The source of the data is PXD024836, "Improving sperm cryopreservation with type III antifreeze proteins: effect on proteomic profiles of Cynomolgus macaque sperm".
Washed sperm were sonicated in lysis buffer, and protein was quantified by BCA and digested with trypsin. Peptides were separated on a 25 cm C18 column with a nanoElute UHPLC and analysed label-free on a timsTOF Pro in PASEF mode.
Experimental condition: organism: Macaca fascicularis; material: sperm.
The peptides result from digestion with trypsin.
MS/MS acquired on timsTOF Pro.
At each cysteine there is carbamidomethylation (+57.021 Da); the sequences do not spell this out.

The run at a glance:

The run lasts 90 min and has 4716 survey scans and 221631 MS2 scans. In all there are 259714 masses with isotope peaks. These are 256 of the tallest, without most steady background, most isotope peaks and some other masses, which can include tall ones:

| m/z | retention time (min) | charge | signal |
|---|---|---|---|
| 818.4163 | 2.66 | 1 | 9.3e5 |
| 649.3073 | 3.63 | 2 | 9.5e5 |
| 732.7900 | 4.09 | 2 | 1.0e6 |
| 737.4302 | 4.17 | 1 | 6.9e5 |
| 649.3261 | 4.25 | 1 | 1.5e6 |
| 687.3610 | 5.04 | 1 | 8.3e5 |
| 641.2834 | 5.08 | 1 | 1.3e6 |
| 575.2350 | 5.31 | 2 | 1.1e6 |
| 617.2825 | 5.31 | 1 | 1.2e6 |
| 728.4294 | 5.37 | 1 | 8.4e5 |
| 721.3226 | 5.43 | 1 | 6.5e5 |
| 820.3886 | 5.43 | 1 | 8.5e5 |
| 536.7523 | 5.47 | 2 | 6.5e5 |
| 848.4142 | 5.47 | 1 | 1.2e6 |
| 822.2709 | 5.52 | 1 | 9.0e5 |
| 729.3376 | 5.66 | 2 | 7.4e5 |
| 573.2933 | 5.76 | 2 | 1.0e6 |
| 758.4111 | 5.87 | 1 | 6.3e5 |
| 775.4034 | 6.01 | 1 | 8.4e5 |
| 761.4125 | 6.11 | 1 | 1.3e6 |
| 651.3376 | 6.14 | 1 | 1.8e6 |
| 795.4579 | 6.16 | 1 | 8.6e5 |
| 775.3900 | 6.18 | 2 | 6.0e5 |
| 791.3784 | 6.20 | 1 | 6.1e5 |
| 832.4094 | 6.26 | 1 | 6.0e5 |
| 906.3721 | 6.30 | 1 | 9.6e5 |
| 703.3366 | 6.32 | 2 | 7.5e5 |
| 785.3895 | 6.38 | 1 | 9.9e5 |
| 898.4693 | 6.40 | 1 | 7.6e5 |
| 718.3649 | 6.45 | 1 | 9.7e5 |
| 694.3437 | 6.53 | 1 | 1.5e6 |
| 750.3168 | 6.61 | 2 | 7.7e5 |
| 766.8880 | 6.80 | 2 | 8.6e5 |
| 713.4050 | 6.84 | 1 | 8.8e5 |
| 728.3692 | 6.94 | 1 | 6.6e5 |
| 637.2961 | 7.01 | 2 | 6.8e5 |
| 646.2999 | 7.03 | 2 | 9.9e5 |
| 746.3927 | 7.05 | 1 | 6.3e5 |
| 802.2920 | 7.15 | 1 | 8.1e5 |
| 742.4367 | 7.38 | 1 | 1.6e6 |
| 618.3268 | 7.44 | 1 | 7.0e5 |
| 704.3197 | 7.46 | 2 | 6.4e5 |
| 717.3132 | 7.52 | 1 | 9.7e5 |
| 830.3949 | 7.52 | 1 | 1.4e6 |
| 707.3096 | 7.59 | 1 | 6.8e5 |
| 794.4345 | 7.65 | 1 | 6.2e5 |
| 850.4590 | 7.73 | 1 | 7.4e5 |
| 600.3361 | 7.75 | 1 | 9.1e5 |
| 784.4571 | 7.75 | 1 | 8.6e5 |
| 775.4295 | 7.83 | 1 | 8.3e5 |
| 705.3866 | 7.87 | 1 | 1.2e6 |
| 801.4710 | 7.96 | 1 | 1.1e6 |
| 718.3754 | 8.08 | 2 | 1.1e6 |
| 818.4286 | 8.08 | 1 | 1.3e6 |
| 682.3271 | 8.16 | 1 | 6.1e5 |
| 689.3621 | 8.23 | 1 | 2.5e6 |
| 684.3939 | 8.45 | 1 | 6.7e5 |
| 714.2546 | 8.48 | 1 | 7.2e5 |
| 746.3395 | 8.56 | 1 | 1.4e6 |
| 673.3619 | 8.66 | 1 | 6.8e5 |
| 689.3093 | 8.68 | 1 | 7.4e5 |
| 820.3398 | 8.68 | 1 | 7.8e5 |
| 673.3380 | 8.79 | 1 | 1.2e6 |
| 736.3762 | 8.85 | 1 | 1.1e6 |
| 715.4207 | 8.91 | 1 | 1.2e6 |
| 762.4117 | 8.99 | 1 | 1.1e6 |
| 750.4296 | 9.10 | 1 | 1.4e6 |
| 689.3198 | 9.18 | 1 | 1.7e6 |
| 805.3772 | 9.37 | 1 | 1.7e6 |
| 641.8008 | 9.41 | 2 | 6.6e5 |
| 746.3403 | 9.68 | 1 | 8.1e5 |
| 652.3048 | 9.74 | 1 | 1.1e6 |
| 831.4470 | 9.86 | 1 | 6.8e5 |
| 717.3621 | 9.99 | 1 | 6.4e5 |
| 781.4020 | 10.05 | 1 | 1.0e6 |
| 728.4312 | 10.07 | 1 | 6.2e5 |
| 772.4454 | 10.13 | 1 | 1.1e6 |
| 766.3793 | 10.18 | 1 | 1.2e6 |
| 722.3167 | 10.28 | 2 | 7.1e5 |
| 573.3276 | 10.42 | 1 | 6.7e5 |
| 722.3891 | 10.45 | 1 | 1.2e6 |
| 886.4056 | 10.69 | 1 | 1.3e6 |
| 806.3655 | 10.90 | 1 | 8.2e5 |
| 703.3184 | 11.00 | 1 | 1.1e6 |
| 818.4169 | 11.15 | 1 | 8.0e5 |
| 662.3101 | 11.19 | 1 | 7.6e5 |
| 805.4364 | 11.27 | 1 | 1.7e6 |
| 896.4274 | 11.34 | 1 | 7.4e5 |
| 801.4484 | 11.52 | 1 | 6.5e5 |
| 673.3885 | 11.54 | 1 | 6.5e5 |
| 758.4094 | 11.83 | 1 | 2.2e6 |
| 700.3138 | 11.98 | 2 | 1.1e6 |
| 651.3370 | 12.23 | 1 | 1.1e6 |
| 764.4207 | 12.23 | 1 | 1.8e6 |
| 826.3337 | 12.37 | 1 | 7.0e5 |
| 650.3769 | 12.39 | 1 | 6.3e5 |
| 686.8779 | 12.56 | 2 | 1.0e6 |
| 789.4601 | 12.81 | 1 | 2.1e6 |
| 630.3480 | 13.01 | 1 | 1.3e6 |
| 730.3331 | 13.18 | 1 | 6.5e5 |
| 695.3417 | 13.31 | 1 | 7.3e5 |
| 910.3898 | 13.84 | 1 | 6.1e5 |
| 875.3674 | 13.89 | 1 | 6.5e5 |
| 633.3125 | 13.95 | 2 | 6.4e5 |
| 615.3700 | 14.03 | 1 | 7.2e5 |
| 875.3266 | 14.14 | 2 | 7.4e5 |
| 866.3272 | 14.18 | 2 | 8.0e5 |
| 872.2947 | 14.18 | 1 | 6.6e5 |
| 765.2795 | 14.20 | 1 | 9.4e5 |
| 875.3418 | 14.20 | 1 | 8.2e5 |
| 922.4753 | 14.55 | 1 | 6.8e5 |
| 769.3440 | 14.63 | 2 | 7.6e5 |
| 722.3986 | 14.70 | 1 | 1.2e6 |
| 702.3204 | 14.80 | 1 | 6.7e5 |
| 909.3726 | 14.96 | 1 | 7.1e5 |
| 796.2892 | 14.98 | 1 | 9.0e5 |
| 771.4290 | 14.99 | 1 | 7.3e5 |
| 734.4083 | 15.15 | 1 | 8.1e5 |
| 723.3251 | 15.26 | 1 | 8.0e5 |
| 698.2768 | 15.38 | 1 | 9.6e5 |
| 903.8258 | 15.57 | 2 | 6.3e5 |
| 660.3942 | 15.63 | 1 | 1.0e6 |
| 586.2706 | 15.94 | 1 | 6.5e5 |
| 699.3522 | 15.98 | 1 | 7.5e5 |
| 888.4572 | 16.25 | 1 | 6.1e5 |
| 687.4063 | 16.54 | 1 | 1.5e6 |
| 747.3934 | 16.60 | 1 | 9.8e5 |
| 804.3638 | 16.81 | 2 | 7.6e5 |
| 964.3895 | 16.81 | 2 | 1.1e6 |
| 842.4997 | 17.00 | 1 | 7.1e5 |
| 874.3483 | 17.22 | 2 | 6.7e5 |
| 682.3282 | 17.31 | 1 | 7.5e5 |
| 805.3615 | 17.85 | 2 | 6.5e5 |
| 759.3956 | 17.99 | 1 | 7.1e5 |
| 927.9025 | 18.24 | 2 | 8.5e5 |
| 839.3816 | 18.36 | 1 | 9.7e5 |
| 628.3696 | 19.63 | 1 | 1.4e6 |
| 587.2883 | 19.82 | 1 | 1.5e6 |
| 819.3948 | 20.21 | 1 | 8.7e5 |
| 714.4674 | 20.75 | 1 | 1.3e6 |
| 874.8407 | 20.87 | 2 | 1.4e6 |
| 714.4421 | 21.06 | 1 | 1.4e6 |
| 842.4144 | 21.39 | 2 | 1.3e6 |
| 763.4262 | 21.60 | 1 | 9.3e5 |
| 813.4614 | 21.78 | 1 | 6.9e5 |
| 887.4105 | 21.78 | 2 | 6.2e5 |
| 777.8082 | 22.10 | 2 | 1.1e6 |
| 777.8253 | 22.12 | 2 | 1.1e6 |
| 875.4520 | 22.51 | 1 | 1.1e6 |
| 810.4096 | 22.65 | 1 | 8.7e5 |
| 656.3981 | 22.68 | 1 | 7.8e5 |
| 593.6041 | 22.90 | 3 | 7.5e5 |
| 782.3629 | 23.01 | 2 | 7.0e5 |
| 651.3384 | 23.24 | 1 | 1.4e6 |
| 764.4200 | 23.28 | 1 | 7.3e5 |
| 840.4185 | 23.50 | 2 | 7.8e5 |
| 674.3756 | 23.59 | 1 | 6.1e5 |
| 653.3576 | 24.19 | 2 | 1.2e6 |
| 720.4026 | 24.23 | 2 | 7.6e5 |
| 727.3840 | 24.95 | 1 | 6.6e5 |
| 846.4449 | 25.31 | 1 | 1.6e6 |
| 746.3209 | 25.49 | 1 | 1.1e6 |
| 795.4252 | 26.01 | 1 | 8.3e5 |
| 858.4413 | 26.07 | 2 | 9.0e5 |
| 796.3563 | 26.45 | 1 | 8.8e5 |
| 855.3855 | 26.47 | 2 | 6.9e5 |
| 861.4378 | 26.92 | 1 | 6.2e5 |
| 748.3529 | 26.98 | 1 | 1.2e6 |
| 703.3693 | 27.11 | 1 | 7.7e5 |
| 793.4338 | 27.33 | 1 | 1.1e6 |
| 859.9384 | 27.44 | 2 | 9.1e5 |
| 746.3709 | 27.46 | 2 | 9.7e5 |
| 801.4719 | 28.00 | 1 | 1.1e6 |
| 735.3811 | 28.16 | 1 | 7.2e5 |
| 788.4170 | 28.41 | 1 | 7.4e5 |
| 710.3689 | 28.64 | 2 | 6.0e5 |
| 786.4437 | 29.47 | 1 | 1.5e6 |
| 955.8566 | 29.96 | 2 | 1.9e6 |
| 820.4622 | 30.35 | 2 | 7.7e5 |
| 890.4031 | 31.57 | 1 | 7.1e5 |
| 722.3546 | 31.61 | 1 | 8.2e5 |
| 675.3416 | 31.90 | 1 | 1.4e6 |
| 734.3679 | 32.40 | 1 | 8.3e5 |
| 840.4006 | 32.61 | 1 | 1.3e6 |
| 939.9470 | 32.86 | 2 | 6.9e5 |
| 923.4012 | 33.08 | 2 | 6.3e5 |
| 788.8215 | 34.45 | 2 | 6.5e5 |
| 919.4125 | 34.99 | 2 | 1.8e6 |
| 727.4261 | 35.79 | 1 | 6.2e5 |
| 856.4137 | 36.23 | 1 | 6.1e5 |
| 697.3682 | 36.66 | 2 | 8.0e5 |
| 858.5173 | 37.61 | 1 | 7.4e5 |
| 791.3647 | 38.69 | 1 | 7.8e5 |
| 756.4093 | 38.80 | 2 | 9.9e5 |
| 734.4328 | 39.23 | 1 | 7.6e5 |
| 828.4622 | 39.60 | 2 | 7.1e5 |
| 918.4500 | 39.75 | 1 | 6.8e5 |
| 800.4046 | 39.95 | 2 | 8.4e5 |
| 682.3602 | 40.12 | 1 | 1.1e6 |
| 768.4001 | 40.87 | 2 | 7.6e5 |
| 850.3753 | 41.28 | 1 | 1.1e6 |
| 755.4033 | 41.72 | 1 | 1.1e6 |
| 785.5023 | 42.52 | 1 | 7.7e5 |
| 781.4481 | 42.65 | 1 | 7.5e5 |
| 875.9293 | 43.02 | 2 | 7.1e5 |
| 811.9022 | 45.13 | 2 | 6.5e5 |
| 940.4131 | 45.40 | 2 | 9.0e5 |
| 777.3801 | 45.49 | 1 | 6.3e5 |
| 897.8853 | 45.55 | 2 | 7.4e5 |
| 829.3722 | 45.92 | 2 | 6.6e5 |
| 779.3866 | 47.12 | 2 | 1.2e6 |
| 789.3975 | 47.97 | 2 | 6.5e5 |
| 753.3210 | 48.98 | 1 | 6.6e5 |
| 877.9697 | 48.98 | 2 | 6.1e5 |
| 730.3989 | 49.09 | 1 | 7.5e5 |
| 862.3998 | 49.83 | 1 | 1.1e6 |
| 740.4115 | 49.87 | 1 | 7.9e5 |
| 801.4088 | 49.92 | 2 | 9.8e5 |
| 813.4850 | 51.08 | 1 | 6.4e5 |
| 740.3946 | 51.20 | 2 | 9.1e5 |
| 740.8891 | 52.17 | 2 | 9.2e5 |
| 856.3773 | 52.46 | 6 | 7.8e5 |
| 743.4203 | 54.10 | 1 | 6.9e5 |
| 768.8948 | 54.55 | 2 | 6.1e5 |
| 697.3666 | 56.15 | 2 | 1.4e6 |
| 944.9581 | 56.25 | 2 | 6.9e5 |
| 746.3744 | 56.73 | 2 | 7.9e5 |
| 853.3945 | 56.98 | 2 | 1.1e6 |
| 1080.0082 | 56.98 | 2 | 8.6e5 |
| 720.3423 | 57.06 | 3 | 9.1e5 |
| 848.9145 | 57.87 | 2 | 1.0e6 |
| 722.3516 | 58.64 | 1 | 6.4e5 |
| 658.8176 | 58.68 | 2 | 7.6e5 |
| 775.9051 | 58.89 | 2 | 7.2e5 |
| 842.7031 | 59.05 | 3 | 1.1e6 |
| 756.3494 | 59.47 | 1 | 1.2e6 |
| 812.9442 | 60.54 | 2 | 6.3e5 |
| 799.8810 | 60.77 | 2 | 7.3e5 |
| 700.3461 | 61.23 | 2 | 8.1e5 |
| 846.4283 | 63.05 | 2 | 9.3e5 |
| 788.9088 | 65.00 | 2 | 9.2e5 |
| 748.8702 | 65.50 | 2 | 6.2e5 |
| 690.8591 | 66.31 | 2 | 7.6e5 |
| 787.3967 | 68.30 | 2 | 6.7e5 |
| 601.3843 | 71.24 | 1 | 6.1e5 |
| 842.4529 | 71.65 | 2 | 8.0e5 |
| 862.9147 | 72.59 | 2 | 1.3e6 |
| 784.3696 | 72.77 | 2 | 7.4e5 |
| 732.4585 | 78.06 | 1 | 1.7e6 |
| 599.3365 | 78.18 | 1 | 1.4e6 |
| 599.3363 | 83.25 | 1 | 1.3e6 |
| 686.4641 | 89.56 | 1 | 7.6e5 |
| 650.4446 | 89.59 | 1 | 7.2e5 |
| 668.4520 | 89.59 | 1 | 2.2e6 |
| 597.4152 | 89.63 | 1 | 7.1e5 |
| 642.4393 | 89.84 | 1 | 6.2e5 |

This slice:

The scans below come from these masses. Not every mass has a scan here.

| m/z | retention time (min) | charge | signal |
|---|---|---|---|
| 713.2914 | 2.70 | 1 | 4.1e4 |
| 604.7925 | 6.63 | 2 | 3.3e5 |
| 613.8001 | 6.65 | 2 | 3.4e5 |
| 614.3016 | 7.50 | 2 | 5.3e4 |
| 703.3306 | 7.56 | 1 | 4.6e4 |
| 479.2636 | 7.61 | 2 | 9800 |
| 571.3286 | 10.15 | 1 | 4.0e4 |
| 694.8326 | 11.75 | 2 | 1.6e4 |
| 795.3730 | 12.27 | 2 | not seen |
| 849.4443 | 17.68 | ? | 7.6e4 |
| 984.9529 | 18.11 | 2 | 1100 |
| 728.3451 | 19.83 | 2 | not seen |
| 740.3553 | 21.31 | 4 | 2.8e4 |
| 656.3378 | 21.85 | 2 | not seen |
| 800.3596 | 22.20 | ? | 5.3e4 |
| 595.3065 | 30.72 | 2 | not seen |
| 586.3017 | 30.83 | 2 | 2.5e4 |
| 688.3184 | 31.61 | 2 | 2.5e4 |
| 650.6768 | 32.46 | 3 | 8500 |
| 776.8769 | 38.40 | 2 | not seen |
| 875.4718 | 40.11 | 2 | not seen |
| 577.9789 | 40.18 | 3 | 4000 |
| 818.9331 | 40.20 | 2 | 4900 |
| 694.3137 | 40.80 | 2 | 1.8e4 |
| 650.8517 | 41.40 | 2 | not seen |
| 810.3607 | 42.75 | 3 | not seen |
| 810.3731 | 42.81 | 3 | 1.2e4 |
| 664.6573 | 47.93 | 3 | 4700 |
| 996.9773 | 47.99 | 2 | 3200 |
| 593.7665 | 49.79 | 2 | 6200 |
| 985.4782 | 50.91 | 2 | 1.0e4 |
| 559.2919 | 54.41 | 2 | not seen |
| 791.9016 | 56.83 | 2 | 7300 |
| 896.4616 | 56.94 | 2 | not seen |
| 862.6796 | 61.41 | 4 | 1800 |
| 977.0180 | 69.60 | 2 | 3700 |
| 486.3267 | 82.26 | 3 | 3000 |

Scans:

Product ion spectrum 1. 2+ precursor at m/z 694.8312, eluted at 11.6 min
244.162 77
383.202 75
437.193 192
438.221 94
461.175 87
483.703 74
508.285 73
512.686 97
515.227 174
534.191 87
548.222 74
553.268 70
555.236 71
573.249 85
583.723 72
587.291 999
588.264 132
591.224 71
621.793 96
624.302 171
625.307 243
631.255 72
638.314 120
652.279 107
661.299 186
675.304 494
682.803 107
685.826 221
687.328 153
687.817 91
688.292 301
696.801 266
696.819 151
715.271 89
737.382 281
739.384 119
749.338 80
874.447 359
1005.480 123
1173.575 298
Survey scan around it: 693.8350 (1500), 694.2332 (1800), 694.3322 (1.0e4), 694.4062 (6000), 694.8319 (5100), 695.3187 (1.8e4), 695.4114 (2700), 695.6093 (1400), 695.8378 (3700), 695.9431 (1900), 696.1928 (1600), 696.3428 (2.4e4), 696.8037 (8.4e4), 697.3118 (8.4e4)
Proposed peptide: NTPAMHIAYQSR
Probability: 0.99
Peak labels:
PAMH internal 437.19
b5+ 515.23
y4+ 553.27
y10++ 587.29
y5+ 624.30
b6+ 652.28
precursor-H2O++ 685.83
y6+ 737.38
y7+ 874.45
y8+ 1005.48
y10+ 1173.58

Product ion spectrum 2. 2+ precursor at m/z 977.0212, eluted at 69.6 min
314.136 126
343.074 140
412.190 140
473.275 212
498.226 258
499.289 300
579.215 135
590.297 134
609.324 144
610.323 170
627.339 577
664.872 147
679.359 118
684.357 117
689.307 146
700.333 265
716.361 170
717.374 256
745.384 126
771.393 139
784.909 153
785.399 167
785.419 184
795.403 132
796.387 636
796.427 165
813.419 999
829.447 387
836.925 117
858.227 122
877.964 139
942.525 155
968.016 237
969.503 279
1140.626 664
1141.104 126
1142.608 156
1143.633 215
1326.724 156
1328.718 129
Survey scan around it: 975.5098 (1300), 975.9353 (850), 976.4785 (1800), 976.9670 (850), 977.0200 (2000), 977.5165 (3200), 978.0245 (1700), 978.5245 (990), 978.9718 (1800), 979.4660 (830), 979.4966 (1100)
Proposed peptide: SILANQWPTLLQDNALR
Probability: 0.99
Peak labels:
y4+ 473.28
b5+ 499.29
b6-H2O+ 609.32
b6-NH3+ 610.32
b6+ 627.34
y6+ 716.36
y13++ 784.91
a7+ 785.42
b7-H2O+ 795.40
b7-NH3+ 796.39
b7+ 813.42
y7+ 829.45
y8+ 942.53
precursor-H2O++ 968.02
y10+ 1140.63
y11+ 1326.72

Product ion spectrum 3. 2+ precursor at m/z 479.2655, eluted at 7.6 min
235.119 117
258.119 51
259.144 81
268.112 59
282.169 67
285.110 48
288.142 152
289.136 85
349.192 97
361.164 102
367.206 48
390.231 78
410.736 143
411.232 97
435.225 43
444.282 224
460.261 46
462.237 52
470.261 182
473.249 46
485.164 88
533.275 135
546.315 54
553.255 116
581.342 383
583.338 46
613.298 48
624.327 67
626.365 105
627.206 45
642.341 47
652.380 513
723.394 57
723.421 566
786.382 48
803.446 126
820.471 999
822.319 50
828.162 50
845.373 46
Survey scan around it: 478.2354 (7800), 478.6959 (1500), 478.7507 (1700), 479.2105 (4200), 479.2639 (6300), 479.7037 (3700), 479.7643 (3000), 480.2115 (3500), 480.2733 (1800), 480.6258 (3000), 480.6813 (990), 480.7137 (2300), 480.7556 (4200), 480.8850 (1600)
Proposed peptide: HPAAHGVLR
Probability: 0.99
Peak labels:
b2+ 235.12
b3-H2O+ 288.14
y8++ 410.74
y4+ 444.28
precursor-H2O++ 470.26
PAAHGV internal 533.28
b6-H2O+ 553.26
y5+ 581.34
y6+ 652.38
y7+ 723.42
y8-NH3+ 803.45
y8+ 820.47

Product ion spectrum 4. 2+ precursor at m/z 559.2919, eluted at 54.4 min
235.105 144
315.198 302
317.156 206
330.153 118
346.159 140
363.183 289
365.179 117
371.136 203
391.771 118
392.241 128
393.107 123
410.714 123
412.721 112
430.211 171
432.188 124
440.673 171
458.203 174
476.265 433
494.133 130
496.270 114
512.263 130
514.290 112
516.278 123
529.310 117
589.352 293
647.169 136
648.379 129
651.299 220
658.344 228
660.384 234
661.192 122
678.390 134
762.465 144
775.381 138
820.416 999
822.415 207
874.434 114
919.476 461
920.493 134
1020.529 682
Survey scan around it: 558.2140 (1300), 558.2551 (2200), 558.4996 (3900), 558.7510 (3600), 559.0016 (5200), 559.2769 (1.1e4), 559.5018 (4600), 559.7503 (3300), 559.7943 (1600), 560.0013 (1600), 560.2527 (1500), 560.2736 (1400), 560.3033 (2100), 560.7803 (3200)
Proposed peptide: PTVCALLTDK
Probability: 0.99
Peak labels:
y3-NH3+ 346.16
y3+ 363.18
y7++ 410.71
a4+ 430.21
TVCA internal 432.19
b4+ 458.20
y4+ 476.27
y5+ 589.35
y6+ 660.38
y7+ 820.42
y8+ 919.48
y9+ 1020.53

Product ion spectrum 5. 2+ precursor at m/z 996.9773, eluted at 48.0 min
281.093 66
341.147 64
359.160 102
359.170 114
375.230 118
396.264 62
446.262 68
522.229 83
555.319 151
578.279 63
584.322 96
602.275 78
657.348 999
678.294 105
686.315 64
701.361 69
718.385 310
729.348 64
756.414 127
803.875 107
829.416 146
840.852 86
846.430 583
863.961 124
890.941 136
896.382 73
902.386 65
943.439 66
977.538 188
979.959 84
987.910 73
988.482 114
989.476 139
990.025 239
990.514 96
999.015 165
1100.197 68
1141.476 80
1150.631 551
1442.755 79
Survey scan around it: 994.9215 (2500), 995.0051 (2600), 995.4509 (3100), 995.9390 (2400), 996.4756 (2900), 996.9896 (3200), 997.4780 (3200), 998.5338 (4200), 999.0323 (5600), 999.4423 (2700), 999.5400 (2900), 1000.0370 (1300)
Proposed peptide: NPFPKPDESETFIDSIR picked at isotope +1
Probability: 0.55
Peak labels:
b3+ 359.17
y3+ 375.23
b5+ 584.32
b12-H2O++ 686.32
y15++ 890.94

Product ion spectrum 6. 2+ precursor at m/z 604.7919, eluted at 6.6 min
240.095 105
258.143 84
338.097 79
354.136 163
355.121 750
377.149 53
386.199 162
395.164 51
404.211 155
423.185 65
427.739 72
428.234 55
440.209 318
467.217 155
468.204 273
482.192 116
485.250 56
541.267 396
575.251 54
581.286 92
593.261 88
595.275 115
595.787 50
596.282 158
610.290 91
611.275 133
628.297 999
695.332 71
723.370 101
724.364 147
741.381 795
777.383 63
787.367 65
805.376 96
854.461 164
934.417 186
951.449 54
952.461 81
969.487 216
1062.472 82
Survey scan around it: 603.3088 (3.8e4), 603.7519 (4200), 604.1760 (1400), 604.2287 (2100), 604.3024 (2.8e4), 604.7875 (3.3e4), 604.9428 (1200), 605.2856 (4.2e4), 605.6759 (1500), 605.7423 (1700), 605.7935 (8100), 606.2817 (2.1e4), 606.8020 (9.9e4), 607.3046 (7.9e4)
Proposed peptide: [Glu->pyro-Glu]-EQDLLSHEQK
Probability: 0.75
Peak labels:
b2+ 240.10
y2-NH3+ 258.14
b3-NH3+ 338.10
SHE internal 354.14
b3+ 355.12
y3-H2O+ 386.20
HEQ internal 395.16
y3+ 404.21
y7++ 427.74
a4+ 440.21
LSHE internal 467.22
b4+ 468.20
SHEQ internal 482.19
y8++ 485.25
y4+ 541.27
b5+ 581.29
precursor-H2O++ 595.79
precursor-NH3++ 596.28
y5-H2O+ 610.29
y5-NH3+ 611.28
y5+ 628.30
y6-H2O+ 723.37
y6-NH3+ 724.36
y6+ 741.38
a7+ 777.38
b7-H2O+ 787.37
b7+ 805.38
y7+ 854.46
b8+ 934.42
y8-NH3+ 952.46
y8+ 969.49
b9+ 1062.47

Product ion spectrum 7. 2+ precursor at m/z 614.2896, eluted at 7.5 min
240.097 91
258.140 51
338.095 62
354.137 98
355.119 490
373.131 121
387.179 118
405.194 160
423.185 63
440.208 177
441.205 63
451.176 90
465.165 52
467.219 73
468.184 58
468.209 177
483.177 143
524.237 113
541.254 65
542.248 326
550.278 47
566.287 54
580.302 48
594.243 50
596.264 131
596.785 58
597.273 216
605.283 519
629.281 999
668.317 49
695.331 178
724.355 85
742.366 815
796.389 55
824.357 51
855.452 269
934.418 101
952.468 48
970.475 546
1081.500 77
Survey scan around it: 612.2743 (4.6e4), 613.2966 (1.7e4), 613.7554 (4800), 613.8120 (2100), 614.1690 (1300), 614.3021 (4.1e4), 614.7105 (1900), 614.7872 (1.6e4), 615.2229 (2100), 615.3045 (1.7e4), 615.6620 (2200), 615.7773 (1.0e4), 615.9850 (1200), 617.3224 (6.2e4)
Proposed peptide: EQDLLSHEQ[Deamidated]K
Probability: 0.98
Peak labels:
b2-H2O+ 240.10
y2-H2O+ 258.14
SHE internal 354.14
b3-H2O+ 355.12
b3+ 373.13
y3-H2O+ 387.18
y3+ 405.19
LSHE internal 467.22
b4-H2O+ 468.21
SHEQ[Deamidated] internal 483.18
y4-H2O+ 524.24
y9-NH3++ 541.25
y4+ 542.25
precursor-H2O++ 605.28
y5+ 629.28
b6-H2O+ 668.32
y6-H2O+ 724.36
y6+ 742.37
y7+ 855.45
b8-H2O+ 934.42
y8-H2O+ 952.47
y8+ 970.48
y9-NH3+ 1081.50

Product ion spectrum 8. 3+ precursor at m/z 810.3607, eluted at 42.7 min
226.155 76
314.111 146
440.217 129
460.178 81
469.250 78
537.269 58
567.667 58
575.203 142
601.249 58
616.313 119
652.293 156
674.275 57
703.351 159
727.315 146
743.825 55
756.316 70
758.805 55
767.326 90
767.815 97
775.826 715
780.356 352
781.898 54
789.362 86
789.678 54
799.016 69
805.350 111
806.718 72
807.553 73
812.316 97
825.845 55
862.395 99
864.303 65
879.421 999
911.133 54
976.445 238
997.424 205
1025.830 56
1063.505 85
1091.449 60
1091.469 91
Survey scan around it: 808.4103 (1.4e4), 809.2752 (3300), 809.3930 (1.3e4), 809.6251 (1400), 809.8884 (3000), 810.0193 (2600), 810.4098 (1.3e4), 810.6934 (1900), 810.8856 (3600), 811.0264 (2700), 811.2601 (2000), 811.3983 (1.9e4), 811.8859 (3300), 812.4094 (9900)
Proposed peptide: ATNHLDQVPSM[Oxidation]QDGSESFFFR
Probability: 0.99
Peak labels:
b8++ 440.22
PSM[Oxidation]Q internal 460.18
y3+ 469.25
b5+ 537.27
PSM[Oxidation]QD internal 575.20
y4+ 616.31
b6+ 652.29
y5+ 703.35
b13++ 727.32
y13-CH4SO++ 743.83
y13++ 775.83
b7+ 780.36
b8-NH3+ 862.40
b8+ 879.42
y8+ 976.45
b10+ 1063.51
y9+ 1091.47

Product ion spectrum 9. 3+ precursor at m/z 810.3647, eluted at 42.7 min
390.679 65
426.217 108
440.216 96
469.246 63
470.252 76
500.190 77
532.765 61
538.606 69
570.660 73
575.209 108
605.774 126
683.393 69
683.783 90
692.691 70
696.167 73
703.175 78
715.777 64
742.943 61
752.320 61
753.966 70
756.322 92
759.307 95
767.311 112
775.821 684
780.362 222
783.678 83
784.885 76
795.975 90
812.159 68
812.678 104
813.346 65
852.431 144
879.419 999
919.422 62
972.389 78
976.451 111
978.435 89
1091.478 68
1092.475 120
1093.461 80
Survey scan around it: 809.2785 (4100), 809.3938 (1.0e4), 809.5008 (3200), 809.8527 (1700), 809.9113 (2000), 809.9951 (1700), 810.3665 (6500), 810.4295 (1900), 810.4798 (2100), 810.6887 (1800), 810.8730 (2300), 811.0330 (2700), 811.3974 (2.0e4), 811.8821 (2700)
The same precursor as scan 8 and at about the same time. Shared peaks include that scan's b7+, b8+, b8++, y3+, y8+, y9+ and y13++.
Proposed peptide: ATNHLDQVPSM[Oxidation]QDGSESFFFR
Probability: 0.90
Peak labels:
b7++ 390.68
b8++ 440.22
y3+ 469.25
PSM[Oxidation]QD internal 575.21
b11++ 605.77
y11++ 683.78
y13-NH3++ 767.31
y13++ 775.82
b7+ 780.36
b8+ 879.42
y7+ 919.42
b18-NH3++ 972.39
y8+ 976.45
y9+ 1091.48

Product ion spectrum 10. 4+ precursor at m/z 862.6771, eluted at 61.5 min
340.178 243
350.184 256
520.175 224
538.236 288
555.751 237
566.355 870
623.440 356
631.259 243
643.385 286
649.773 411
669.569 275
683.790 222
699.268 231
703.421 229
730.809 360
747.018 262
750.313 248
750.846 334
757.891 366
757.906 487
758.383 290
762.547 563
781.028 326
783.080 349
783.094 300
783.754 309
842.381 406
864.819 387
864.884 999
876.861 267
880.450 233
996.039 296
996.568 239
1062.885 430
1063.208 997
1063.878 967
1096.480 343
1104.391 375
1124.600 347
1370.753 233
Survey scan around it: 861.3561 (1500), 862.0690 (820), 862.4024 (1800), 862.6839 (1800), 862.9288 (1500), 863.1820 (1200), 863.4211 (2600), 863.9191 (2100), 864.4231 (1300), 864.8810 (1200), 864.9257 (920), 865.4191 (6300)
Proposed peptide: TCGGGSKPPTCPPCPAPELLGGPSVFLFPPKPK
Probability: 0.60
Peak labels:
b6+ 520.18
y5+ 566.36
b7-NH3+ 631.26
b9+ 842.38
y19++ 996.04
y31+++ 1062.89
b22++ 1096.48
y21++ 1124.60
y13+ 1370.75

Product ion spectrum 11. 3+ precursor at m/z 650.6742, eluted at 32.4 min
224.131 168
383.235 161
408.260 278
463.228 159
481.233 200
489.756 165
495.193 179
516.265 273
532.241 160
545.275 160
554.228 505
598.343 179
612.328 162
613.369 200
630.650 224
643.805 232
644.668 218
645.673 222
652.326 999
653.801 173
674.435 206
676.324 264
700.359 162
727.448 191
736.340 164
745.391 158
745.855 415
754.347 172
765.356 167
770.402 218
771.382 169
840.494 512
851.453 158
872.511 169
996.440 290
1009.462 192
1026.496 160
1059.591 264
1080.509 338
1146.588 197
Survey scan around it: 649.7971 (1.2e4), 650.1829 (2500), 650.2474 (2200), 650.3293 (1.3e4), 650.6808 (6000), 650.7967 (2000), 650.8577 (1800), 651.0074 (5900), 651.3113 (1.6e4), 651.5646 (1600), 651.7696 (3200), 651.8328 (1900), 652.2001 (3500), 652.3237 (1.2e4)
Proposed peptide: HWETLSNQININVRPK picked at isotope +1
Probability: 0.65
Peak labels:
y3-NH3+ 383.24
b4+ 554.23
y10++ 598.34
y5+ 613.37
precursor-NH3+++ 644.67
b6+ 754.35
y7+ 840.49
b8+ 996.44

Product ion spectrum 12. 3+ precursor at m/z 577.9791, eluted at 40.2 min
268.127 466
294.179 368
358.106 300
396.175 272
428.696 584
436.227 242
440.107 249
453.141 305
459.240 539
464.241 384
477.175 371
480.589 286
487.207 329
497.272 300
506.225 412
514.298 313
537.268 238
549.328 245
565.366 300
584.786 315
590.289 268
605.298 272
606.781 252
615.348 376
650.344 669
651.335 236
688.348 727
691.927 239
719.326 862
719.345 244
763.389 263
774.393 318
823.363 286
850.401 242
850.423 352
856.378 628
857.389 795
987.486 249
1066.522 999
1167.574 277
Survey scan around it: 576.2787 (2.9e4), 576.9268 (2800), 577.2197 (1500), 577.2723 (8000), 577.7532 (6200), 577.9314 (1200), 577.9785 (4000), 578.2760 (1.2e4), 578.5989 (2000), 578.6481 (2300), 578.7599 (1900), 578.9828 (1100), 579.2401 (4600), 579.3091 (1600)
Proposed peptide: IVS[Dehydrated]GIITPIHEQWEK
Probability: 0.35
Peak labels:
y6++ 428.70
b6+ 565.37
y4+ 590.29
PIHEQ internal 605.30
y5+ 719.35
y6+ 856.38
y8+ 1066.52
y9+ 1167.57

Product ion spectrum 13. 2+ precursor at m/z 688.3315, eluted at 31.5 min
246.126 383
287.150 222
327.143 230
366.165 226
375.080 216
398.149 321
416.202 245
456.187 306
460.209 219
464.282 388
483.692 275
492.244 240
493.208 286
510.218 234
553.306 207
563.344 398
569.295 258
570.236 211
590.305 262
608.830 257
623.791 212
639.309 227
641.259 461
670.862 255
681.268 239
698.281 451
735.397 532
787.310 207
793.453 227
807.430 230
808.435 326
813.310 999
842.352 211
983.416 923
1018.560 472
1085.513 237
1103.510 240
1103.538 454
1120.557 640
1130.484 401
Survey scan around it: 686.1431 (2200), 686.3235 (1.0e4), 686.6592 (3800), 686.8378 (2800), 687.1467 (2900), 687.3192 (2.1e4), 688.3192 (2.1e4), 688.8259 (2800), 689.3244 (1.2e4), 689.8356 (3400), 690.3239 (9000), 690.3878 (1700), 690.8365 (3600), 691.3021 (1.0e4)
Proposed peptide: unidentified

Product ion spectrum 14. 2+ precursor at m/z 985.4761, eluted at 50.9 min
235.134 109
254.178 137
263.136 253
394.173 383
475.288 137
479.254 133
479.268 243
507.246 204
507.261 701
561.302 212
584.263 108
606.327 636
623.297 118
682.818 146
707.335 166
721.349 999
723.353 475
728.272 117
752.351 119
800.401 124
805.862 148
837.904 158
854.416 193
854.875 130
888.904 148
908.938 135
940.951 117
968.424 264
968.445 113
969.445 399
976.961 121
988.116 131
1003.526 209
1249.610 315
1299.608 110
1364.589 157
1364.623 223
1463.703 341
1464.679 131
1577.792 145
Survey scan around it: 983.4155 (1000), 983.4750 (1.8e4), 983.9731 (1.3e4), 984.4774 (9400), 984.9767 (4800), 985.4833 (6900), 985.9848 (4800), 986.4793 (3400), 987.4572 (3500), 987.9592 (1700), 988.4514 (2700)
Proposed peptide: YVMIVDPAISSSGPAGSYR
Probability: 0.90
Peak labels:
b2+ 263.14
b3+ 394.17
b4+ 507.26
b5+ 606.33
y14++ 682.82
y7+ 707.34
b6+ 721.35
y15-H2O++ 723.35
b7-H2O+ 800.40
y17++ 854.42
y10+ 968.45
precursor-NH3++ 976.96
y13+ 1249.61
y14+ 1364.62
y15+ 1463.70

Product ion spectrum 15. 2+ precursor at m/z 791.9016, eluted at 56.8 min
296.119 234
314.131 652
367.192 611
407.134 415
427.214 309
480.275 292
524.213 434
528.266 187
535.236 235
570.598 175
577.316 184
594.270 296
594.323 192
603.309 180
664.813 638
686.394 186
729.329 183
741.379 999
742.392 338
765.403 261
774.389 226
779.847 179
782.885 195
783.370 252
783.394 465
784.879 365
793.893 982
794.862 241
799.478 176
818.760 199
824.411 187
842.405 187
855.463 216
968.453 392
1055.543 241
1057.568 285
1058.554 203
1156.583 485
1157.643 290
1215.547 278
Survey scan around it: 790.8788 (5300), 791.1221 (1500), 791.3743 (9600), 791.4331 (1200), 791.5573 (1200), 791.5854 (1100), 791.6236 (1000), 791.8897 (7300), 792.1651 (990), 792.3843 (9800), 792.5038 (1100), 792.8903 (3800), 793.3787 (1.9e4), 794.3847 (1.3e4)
Proposed peptide: SPELTSNLFNIYGK
Probability: 0.99
Peak labels:
b3-H2O+ 296.12
b3+ 314.13
y3+ 367.19
b4+ 427.21
y4+ 480.28
b5+ 528.27
y5+ 594.32
b7+ 729.33
y6+ 741.38
precursor-H2O++ 782.89
precursor-NH3++ 783.39
b8-H2O+ 824.41
b8+ 842.41
y9+ 1055.54
y10+ 1156.58

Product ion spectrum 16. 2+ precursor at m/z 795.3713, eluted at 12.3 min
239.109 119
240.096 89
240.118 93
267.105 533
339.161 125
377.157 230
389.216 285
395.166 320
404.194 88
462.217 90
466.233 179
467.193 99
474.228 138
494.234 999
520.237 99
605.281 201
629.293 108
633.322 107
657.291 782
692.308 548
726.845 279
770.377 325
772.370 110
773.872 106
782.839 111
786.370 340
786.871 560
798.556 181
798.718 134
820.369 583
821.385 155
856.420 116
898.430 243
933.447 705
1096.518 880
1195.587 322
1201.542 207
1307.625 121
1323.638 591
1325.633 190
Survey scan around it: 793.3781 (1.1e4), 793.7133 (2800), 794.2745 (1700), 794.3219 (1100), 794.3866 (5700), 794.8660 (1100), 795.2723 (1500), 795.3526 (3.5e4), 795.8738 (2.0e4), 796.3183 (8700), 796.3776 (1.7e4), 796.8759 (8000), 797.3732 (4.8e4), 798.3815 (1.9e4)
Proposed peptide: HEQVYIQSTDVDR
Probability: 0.99
Peak labels:
a2+ 239.11
b2+ 267.11
b3-H2O+ 377.16
y3+ 389.22
b3+ 395.17
a4+ 466.23
b4+ 494.23
EQVY internal 520.24
y5+ 605.28
a5+ 629.29
b5+ 657.29
y6+ 692.31
y12++ 726.85
b6+ 770.38
precursor-H2O++ 786.37
precursor-NH3++ 786.87
y7+ 820.37
b7+ 898.43
y8+ 933.45
y9+ 1096.52
y10+ 1195.59
b10+ 1201.54
y11+ 1323.64

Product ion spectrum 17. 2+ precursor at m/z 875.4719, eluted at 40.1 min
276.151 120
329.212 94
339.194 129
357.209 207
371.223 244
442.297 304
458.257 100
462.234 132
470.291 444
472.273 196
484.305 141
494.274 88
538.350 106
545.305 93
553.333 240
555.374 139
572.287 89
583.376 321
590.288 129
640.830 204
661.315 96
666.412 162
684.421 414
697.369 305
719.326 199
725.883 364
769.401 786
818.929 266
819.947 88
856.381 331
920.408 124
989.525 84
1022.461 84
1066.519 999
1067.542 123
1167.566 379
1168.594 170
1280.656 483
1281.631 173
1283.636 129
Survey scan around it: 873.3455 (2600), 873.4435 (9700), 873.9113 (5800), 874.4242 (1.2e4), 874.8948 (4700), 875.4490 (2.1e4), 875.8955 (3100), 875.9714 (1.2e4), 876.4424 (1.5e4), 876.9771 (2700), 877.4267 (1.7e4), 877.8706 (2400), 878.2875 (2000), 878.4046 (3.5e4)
Proposed peptide: IVSGIITPIHEQWEK
Probability: 0.99
Peak labels:
y2+ 276.15
a4+ 329.21
b4-H2O+ 339.19
b4+ 357.21
SGII internal 371.22
a5+ 442.30
y3+ 462.23
b5+ 470.29
y4-H2O+ 572.29
b6+ 583.38
y4+ 590.29
y10++ 640.83
b7-H2O+ 666.41
b7+ 684.42
y11++ 697.37
y5+ 719.33
y12++ 725.88
y13++ 769.40
y14++ 818.93
y6+ 856.38
y8+ 1066.52
y9+ 1167.57
y10+ 1280.66

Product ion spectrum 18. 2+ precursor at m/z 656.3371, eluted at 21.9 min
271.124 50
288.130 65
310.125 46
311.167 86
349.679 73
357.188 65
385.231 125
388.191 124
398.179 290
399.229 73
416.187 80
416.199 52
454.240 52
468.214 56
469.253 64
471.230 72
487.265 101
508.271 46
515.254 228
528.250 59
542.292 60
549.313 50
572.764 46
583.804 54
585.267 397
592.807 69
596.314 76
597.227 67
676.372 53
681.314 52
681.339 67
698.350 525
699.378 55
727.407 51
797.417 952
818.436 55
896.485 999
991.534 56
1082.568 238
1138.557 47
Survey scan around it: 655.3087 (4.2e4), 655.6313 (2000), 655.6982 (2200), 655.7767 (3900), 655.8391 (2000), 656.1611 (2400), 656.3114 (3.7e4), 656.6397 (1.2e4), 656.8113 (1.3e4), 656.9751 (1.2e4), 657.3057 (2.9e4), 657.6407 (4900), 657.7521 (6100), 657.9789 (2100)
Proposed peptide: GATWVVLGHSER
Probability: 0.99
Peak labels:
TW internal 288.13
y6++ 349.68
a4+ 388.19
b4-H2O+ 398.18
b4+ 416.19
a5+ 487.27
b5+ 515.25
y4+ 528.25
y5+ 585.27
b6-H2O+ 596.31
y6+ 698.35
b7+ 727.41
y7+ 797.42
y8+ 896.49
y9+ 1082.57

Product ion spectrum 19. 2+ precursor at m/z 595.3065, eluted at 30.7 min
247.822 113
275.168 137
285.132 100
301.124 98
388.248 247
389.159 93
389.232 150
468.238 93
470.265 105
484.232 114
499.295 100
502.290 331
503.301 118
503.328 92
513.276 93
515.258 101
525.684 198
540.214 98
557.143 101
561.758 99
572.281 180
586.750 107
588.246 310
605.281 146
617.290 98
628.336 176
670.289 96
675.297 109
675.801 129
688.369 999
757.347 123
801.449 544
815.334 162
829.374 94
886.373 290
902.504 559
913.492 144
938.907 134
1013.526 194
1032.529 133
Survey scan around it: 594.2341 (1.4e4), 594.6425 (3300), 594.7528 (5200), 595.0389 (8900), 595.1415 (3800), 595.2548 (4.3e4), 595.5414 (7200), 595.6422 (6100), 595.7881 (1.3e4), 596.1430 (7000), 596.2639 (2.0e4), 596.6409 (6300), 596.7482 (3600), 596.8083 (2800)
Proposed peptide: SAETLWNIQK
Probability: 0.99
Peak labels:
y2+ 275.17
WN internal 301.12
y3+ 388.25
b4+ 389.16
b5-H2O+ 484.23
y4+ 502.29
y5+ 688.37
y6+ 801.45
y7+ 902.50
y8-H2O+ 1013.53

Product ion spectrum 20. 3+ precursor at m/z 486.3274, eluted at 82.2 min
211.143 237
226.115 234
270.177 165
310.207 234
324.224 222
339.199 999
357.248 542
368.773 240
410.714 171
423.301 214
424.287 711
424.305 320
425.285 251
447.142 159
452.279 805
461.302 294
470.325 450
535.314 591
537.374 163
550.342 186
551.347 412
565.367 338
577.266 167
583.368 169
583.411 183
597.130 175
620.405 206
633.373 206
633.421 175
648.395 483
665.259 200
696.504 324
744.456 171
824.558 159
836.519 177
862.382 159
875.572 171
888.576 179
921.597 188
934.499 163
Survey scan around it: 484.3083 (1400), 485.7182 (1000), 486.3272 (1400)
Proposed peptide: ILPVIPQLIIPIK
Probability: 0.50
Next best: ILPVLPQLIIPIK (0.50)
Peak labels under the best match:
LPV internal 310.21
b3+ 324.22
IPQ internal 339.20
y3+ 357.25
b4+ 423.30
IPQL internal 452.28
y8++ 461.30
y4+ 470.33
PVIPQ internal 535.31
PQLII internal 565.37
y5+ 583.41
b6+ 633.42
y6+ 696.50
b7-NH3+ 744.46
y7+ 824.56
y8+ 921.60

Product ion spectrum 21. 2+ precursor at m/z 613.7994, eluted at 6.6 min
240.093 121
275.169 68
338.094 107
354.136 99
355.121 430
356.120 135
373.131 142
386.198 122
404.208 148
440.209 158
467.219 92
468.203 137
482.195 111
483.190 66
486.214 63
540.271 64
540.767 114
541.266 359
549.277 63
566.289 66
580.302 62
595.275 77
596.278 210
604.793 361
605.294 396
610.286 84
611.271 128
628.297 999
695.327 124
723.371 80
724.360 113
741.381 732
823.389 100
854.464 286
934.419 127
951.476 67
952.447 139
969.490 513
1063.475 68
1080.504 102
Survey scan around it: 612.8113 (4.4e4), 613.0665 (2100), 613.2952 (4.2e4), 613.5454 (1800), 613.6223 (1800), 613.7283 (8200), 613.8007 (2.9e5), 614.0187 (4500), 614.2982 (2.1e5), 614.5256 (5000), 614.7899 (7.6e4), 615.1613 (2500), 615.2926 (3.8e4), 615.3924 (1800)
Relative to scan 7, this peptide measures about 0.98 Da lighter. The peaks in common include that scan's b3+. Shifted by that mass: that scan's y3+ to 404.21, y4+ to 541.27, y5+ to 628.30, y6+ to 741.38, y7+ to 854.46.
Proposed peptide: EQDLLSHEQK
Probability: 0.99
Peak labels:
b2-H2O+ 240.09
y2+ 275.17
SHE internal 354.14
b3-H2O+ 355.12
b3+ 373.13
y3-H2O+ 386.20
y3+ 404.21
LSHE internal 467.22
b4-H2O+ 468.20
SHEQ internal 482.20
b4+ 486.21
y9-H2O++ 540.27
y9-NH3++ 540.77
y4+ 541.27
y9++ 549.28
precursor-H2O++ 604.79
precursor-H2O++ iso1 605.29
y5-H2O+ 610.29
y5-NH3+ 611.27
y5+ 628.30
y6-H2O+ 723.37
y6-NH3+ 724.36
y6+ 741.38
b7+ 823.39
y7+ 854.46
b8-H2O+ 934.42
y8-H2O+ 951.48
y8+ 969.49

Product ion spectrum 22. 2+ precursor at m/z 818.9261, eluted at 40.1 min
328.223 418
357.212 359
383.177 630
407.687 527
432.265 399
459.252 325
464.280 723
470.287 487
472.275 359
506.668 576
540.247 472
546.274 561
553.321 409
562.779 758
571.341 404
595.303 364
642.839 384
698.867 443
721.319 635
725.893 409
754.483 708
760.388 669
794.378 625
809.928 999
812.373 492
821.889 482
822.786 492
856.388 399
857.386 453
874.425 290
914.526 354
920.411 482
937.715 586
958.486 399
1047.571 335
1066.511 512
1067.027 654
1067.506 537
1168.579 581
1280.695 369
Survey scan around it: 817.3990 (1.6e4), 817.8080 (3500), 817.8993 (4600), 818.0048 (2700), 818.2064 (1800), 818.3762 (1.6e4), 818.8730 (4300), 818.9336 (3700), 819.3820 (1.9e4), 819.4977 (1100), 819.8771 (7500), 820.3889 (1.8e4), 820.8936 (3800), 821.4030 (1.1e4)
Compared with scan 17, the neutral mass is about 113.09 Da lighter. The peaks in common include scan 17's y6+, y8+ and y12++. Moved by the same mass: that scan's b6+ to 470.29 (b5+ here), b7+ to 571.34 (b6+ here).
Proposed peptide: VSGIITPIHEQWEK
Probability: 0.75
Peak labels:
IIT internal 328.22
b4+ 357.21
b5+ 470.29
b6-H2O+ 553.32
b6+ 571.34
y12++ 725.89
y13-H2O++ 760.39
precursor-H2O++ 809.93
y6+ 856.39
b10+ 1047.57
y8+ 1066.51
y8+ iso1 1067.51

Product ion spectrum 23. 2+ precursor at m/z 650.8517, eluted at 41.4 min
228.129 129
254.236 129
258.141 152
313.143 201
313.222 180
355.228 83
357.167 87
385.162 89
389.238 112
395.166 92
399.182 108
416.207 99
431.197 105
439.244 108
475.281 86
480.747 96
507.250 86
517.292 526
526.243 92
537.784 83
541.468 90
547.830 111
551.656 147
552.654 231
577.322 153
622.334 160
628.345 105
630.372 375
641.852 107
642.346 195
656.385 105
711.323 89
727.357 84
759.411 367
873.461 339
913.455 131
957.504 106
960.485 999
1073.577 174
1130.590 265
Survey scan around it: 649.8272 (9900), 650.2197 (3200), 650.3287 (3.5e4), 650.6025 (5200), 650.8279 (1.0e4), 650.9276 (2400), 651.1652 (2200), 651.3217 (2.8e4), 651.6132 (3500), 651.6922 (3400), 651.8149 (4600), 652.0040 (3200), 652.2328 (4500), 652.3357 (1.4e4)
Proposed peptide: GLGLSNEIGAIEK
Probability: 0.99
Peak labels:
b3+ 228.13
y2-H2O+ 258.14
IGAI internal 355.23
y3+ 389.24
y9++ 480.75
y5+ 517.29
y12++ 622.33
y6+ 630.37
precursor-H2O++ 641.85
precursor-NH3++ 642.35
y7+ 759.41
y8+ 873.46
y9+ 960.49
y10+ 1073.58
y11+ 1130.59

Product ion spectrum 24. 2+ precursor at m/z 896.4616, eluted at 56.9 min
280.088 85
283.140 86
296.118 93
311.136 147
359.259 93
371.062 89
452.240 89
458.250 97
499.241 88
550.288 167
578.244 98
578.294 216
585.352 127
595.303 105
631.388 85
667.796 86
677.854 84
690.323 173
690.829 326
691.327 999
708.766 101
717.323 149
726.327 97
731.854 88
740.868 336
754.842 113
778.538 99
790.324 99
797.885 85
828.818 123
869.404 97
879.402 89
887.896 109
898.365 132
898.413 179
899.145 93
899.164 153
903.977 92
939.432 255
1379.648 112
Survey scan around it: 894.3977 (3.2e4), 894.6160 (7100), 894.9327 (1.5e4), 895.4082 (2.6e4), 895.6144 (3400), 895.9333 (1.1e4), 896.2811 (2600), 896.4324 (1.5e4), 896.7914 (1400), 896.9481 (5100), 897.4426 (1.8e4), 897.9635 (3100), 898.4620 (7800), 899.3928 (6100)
Proposed peptide: GGLNHVWDQETPVVLK
Probability: 0.45
Peak labels:
y3+ 359.26
b6+ 578.29
b8+ 879.40

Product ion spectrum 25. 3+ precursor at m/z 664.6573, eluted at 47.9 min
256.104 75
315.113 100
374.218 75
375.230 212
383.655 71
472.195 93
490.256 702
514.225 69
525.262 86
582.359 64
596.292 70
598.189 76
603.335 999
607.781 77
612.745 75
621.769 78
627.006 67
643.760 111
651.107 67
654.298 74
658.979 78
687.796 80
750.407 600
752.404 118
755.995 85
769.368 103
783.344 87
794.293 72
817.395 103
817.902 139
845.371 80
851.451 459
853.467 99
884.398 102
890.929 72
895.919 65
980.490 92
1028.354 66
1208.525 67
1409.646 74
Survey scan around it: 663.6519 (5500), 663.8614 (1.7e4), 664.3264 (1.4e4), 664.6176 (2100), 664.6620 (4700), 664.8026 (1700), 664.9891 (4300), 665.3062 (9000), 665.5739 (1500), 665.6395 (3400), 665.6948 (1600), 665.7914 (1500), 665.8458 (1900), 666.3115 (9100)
Proposed peptide: NPFPKPDESETFIDSIR
Probability: 0.99
Peak labels:
y3+ 375.23
y4+ 490.26
y9-H2O++ 525.26
y5+ 603.34
PKPDES internal 654.30
precursor-NH3+++ 658.98
y6+ 750.41
y14++ 817.40
y14++ iso1 817.90
y7+ 851.45
y15++ 890.93
y8+ 980.49

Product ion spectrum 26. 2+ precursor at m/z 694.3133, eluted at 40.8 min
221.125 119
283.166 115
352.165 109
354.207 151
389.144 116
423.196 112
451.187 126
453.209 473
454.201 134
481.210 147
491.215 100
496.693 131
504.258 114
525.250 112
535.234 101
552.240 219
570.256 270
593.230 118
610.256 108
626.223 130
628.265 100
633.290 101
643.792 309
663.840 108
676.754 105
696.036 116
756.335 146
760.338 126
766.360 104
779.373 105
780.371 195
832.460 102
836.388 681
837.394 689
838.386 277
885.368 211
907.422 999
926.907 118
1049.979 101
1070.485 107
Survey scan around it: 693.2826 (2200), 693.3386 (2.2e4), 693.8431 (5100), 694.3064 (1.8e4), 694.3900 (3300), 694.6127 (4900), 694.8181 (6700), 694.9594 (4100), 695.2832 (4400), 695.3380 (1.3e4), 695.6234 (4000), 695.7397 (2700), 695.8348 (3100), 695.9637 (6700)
Proposed peptide: TFS[Dehydrated]YAGFEMQPK
Probability: 0.85
Peak labels:
a2+ 221.13
y3-H2O+ 354.21
EMQ internal 389.14
a4+ 453.21
b4+ 481.21
b5+ 552.24
y10++ 570.26
y11++ 643.79
b7+ 756.34
y6+ 779.37
y7+ 836.39
y7+ iso1 837.39
b8+ 885.37
y8+ 907.42
y9+ 1070.49

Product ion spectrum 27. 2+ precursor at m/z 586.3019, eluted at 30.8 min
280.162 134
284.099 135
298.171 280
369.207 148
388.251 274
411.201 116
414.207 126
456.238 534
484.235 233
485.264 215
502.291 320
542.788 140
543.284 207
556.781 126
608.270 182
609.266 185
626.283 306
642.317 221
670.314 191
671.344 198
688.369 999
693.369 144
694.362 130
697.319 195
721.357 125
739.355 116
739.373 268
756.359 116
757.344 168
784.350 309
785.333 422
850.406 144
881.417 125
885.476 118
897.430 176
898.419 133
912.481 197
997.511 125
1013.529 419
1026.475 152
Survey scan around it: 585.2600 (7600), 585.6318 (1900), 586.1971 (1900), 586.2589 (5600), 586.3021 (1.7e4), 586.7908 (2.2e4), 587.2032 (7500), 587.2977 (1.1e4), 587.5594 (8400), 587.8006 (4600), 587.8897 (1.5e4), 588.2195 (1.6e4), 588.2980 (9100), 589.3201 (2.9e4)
Compared with scan 19, the neutral mass is about 18.01 Da lighter. The peaks in common include that scan's y3+, y4+ and y5+.
Proposed peptide: SAE[Dehydrated]TLWNIQK
Probability: 0.55
Next best: SAET[Dehydrated]LWNIQK (0.25); S[Dehydrated]AETLWNIQK (0.10)
Peak labels under the best match:
y3+ 388.25
LWN internal 414.21
a5+ 456.24
b5+ 484.24
y4-NH3+ 485.26
y4+ 502.29
y9++ 542.79
a6+ 642.32
b6+ 670.31
y5-NH3+ 671.34
y5+ 688.37
a7+ 756.36
b7+ 784.35
y7-NH3+ 885.48
b8+ 897.43
y8+ 1013.53

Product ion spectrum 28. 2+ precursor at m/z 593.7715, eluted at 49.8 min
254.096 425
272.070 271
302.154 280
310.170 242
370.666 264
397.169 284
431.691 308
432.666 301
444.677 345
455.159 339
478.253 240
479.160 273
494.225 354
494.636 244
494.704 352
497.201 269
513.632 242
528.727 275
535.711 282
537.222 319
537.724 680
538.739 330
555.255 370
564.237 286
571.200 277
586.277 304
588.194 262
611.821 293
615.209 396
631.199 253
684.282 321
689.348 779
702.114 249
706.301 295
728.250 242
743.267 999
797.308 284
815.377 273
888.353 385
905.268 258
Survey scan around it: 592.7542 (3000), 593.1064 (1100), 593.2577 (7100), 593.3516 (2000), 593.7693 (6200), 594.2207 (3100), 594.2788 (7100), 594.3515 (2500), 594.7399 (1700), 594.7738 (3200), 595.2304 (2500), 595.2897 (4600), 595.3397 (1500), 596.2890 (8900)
Proposed peptide: LSHCWMQPK
Probability: 0.25
Peak labels:
y8-NH3++ 528.73
b5+ 684.28
y5+ 689.35
b6-H2O+ 797.31

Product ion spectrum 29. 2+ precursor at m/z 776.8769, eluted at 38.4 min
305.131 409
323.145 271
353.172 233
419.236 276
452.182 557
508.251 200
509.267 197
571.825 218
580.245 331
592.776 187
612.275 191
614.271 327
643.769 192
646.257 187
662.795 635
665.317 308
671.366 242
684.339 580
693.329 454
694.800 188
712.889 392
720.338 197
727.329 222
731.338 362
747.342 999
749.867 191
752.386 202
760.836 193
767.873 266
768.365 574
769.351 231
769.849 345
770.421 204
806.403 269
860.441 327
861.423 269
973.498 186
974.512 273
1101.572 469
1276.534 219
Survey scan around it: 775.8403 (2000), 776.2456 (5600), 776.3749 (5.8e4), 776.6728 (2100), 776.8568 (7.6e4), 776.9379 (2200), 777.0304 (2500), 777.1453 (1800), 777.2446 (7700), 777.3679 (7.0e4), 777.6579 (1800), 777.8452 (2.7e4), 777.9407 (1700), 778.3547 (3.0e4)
Proposed peptide: GQHEQLLNNLCAR
Probability: 0.99
Peak labels:
b3-H2O+ 305.13
b3+ 323.15
b4+ 452.18
b5+ 580.25
y11++ 684.34
b6+ 693.33
y6+ 747.34
precursor-H2O++ 767.87
precursor-NH3++ 768.37
b7+ 806.40
y7+ 860.44
y8+ 973.50
y9+ 1101.57

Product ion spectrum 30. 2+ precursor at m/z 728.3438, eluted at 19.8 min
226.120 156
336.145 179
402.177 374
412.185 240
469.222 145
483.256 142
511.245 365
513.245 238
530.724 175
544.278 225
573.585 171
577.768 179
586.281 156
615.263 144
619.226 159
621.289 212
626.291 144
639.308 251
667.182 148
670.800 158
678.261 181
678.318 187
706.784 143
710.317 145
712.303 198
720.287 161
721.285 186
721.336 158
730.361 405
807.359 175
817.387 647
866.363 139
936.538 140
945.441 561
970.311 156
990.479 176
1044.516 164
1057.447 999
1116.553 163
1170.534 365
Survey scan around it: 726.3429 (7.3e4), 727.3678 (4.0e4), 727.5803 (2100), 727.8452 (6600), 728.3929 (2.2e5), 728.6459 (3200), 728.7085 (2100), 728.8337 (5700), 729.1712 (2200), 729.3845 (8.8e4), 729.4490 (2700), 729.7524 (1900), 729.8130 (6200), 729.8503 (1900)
Proposed peptide: PGADAVQSWGSGPAR
Probability: 0.90
Peak labels:
b3+ 226.12
QSW internal 402.18
b5+ 412.19
a6+ 483.26
b6+ 511.25
y6+ 544.28
b7-H2O+ 621.29
b7+ 639.31
y7+ 730.36
y8+ 817.39
y9+ 945.44
y10+ 1044.52

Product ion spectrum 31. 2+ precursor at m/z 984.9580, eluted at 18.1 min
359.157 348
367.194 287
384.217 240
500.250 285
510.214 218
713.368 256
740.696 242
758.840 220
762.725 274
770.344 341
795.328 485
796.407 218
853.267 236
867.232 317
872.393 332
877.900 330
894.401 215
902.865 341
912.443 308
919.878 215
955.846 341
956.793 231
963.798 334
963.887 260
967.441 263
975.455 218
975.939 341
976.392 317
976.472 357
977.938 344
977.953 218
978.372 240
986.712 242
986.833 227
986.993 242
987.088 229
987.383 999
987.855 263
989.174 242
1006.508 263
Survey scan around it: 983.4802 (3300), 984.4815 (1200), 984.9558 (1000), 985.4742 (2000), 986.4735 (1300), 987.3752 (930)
Proposed peptide: SQTLSPVTSSSVASQSCSR
Probability: 0.60
Peak labels:
y15++ 770.34
y7+ 795.33
b8-H2O+ 796.41
y8+ 894.40
precursor-NH3++ 976.47

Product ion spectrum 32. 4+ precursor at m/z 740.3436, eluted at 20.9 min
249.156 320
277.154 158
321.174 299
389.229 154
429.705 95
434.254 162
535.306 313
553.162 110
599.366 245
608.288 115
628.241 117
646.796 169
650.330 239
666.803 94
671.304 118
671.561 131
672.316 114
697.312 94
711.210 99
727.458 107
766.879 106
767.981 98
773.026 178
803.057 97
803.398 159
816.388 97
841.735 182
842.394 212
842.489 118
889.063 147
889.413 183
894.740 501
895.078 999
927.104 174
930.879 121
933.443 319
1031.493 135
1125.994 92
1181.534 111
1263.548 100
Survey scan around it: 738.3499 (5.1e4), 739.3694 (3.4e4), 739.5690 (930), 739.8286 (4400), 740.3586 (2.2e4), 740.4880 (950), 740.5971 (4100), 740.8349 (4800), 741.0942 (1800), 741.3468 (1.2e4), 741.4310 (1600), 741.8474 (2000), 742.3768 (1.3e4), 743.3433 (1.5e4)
Proposed peptide: YICDN[Deamidated]QDTISSKLKECCDKPLLEK
Probability: 0.55
Next best: YICDNQ[Deamidated]DTISSKLKECCDKPLLEK (0.20); YICDNQDTISSKLKECCDKPLLEK picked at isotope +1 (0.10)
Peak labels under the best match:
a2+ 249.16
b2+ 277.15
y3+ 389.23
y5+ 599.37
y22++++ 671.30
y22++++ iso1 671.56
y6+ 727.46
y12++ 766.88
y20+++ 803.06
y20+++ iso1 803.40
y7+ 842.49
y22+++ 894.74
b22+++ 895.08

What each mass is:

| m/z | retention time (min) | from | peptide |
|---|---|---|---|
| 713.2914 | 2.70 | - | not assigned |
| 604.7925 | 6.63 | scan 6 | [Glu->pyro-Glu]-EQDLLSHEQK (uncertain) |
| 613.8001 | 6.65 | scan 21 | EQDLLSHEQK |
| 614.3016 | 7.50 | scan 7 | EQDLLSHEQ[Deamidated]K |
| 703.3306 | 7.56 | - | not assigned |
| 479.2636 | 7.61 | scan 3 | HPAAHGVLR |
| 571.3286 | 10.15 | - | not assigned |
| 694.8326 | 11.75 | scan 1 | NTPAMHIAYQSR |
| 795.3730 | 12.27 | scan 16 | HEQVYIQSTDVDR |
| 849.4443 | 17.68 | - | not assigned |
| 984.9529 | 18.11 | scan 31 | SQTLSPVTSSSVASQSCSR (uncertain) |
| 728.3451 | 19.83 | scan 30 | PGADAVQSWGSGPAR |
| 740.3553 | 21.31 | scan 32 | YICDN[Deamidated]QDTISSKLKECCDKPLLEK (modification uncertain) |
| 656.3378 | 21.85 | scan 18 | GATWVVLGHSER |
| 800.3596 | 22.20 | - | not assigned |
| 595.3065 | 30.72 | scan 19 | SAETLWNIQK |
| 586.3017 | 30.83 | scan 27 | SAE[Dehydrated]TLWNIQK (site uncertain) |
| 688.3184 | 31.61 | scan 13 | not assigned |
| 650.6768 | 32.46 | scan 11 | HWETLSNQININVRPK picked at isotope +1 (uncertain) |
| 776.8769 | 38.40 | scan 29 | GQHEQLLNNLCAR |
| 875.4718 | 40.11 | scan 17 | IVSGIITPIHEQWEK |
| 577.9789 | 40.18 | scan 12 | IVS[Dehydrated]GIITPIHEQWEK (only a guess) |
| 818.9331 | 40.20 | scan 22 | VSGIITPIHEQWEK (uncertain) |
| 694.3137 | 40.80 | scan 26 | TFS[Dehydrated]YAGFEMQPK |
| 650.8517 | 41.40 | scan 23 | GLGLSNEIGAIEK |
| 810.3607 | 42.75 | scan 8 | ATNHLDQVPSM[Oxidation]QDGSESFFFR |
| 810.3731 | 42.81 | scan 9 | ATNHLDQVPSM[Oxidation]QDGSESFFFR |
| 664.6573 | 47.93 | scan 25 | NPFPKPDESETFIDSIR |
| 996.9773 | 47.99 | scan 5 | NPFPKPDESETFIDSIR picked at isotope +1 (uncertain) |
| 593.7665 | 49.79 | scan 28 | LSHCWMQPK (only a guess) |
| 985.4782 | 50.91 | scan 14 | YVMIVDPAISSSGPAGSYR |
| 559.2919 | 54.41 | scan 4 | PTVCALLTDK |
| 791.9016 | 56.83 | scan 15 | SPELTSNLFNIYGK |
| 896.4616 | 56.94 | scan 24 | GGLNHVWDQETPVVLK (only a guess) |
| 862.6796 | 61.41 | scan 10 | TCGGGSKPPTCPPCPAPELLGGPSVFLFPPKPK (uncertain) |
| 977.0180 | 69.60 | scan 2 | SILANQWPTLLQDNALR |
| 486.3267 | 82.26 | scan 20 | ILPVIPQLIIPIK (I or L uncertain) |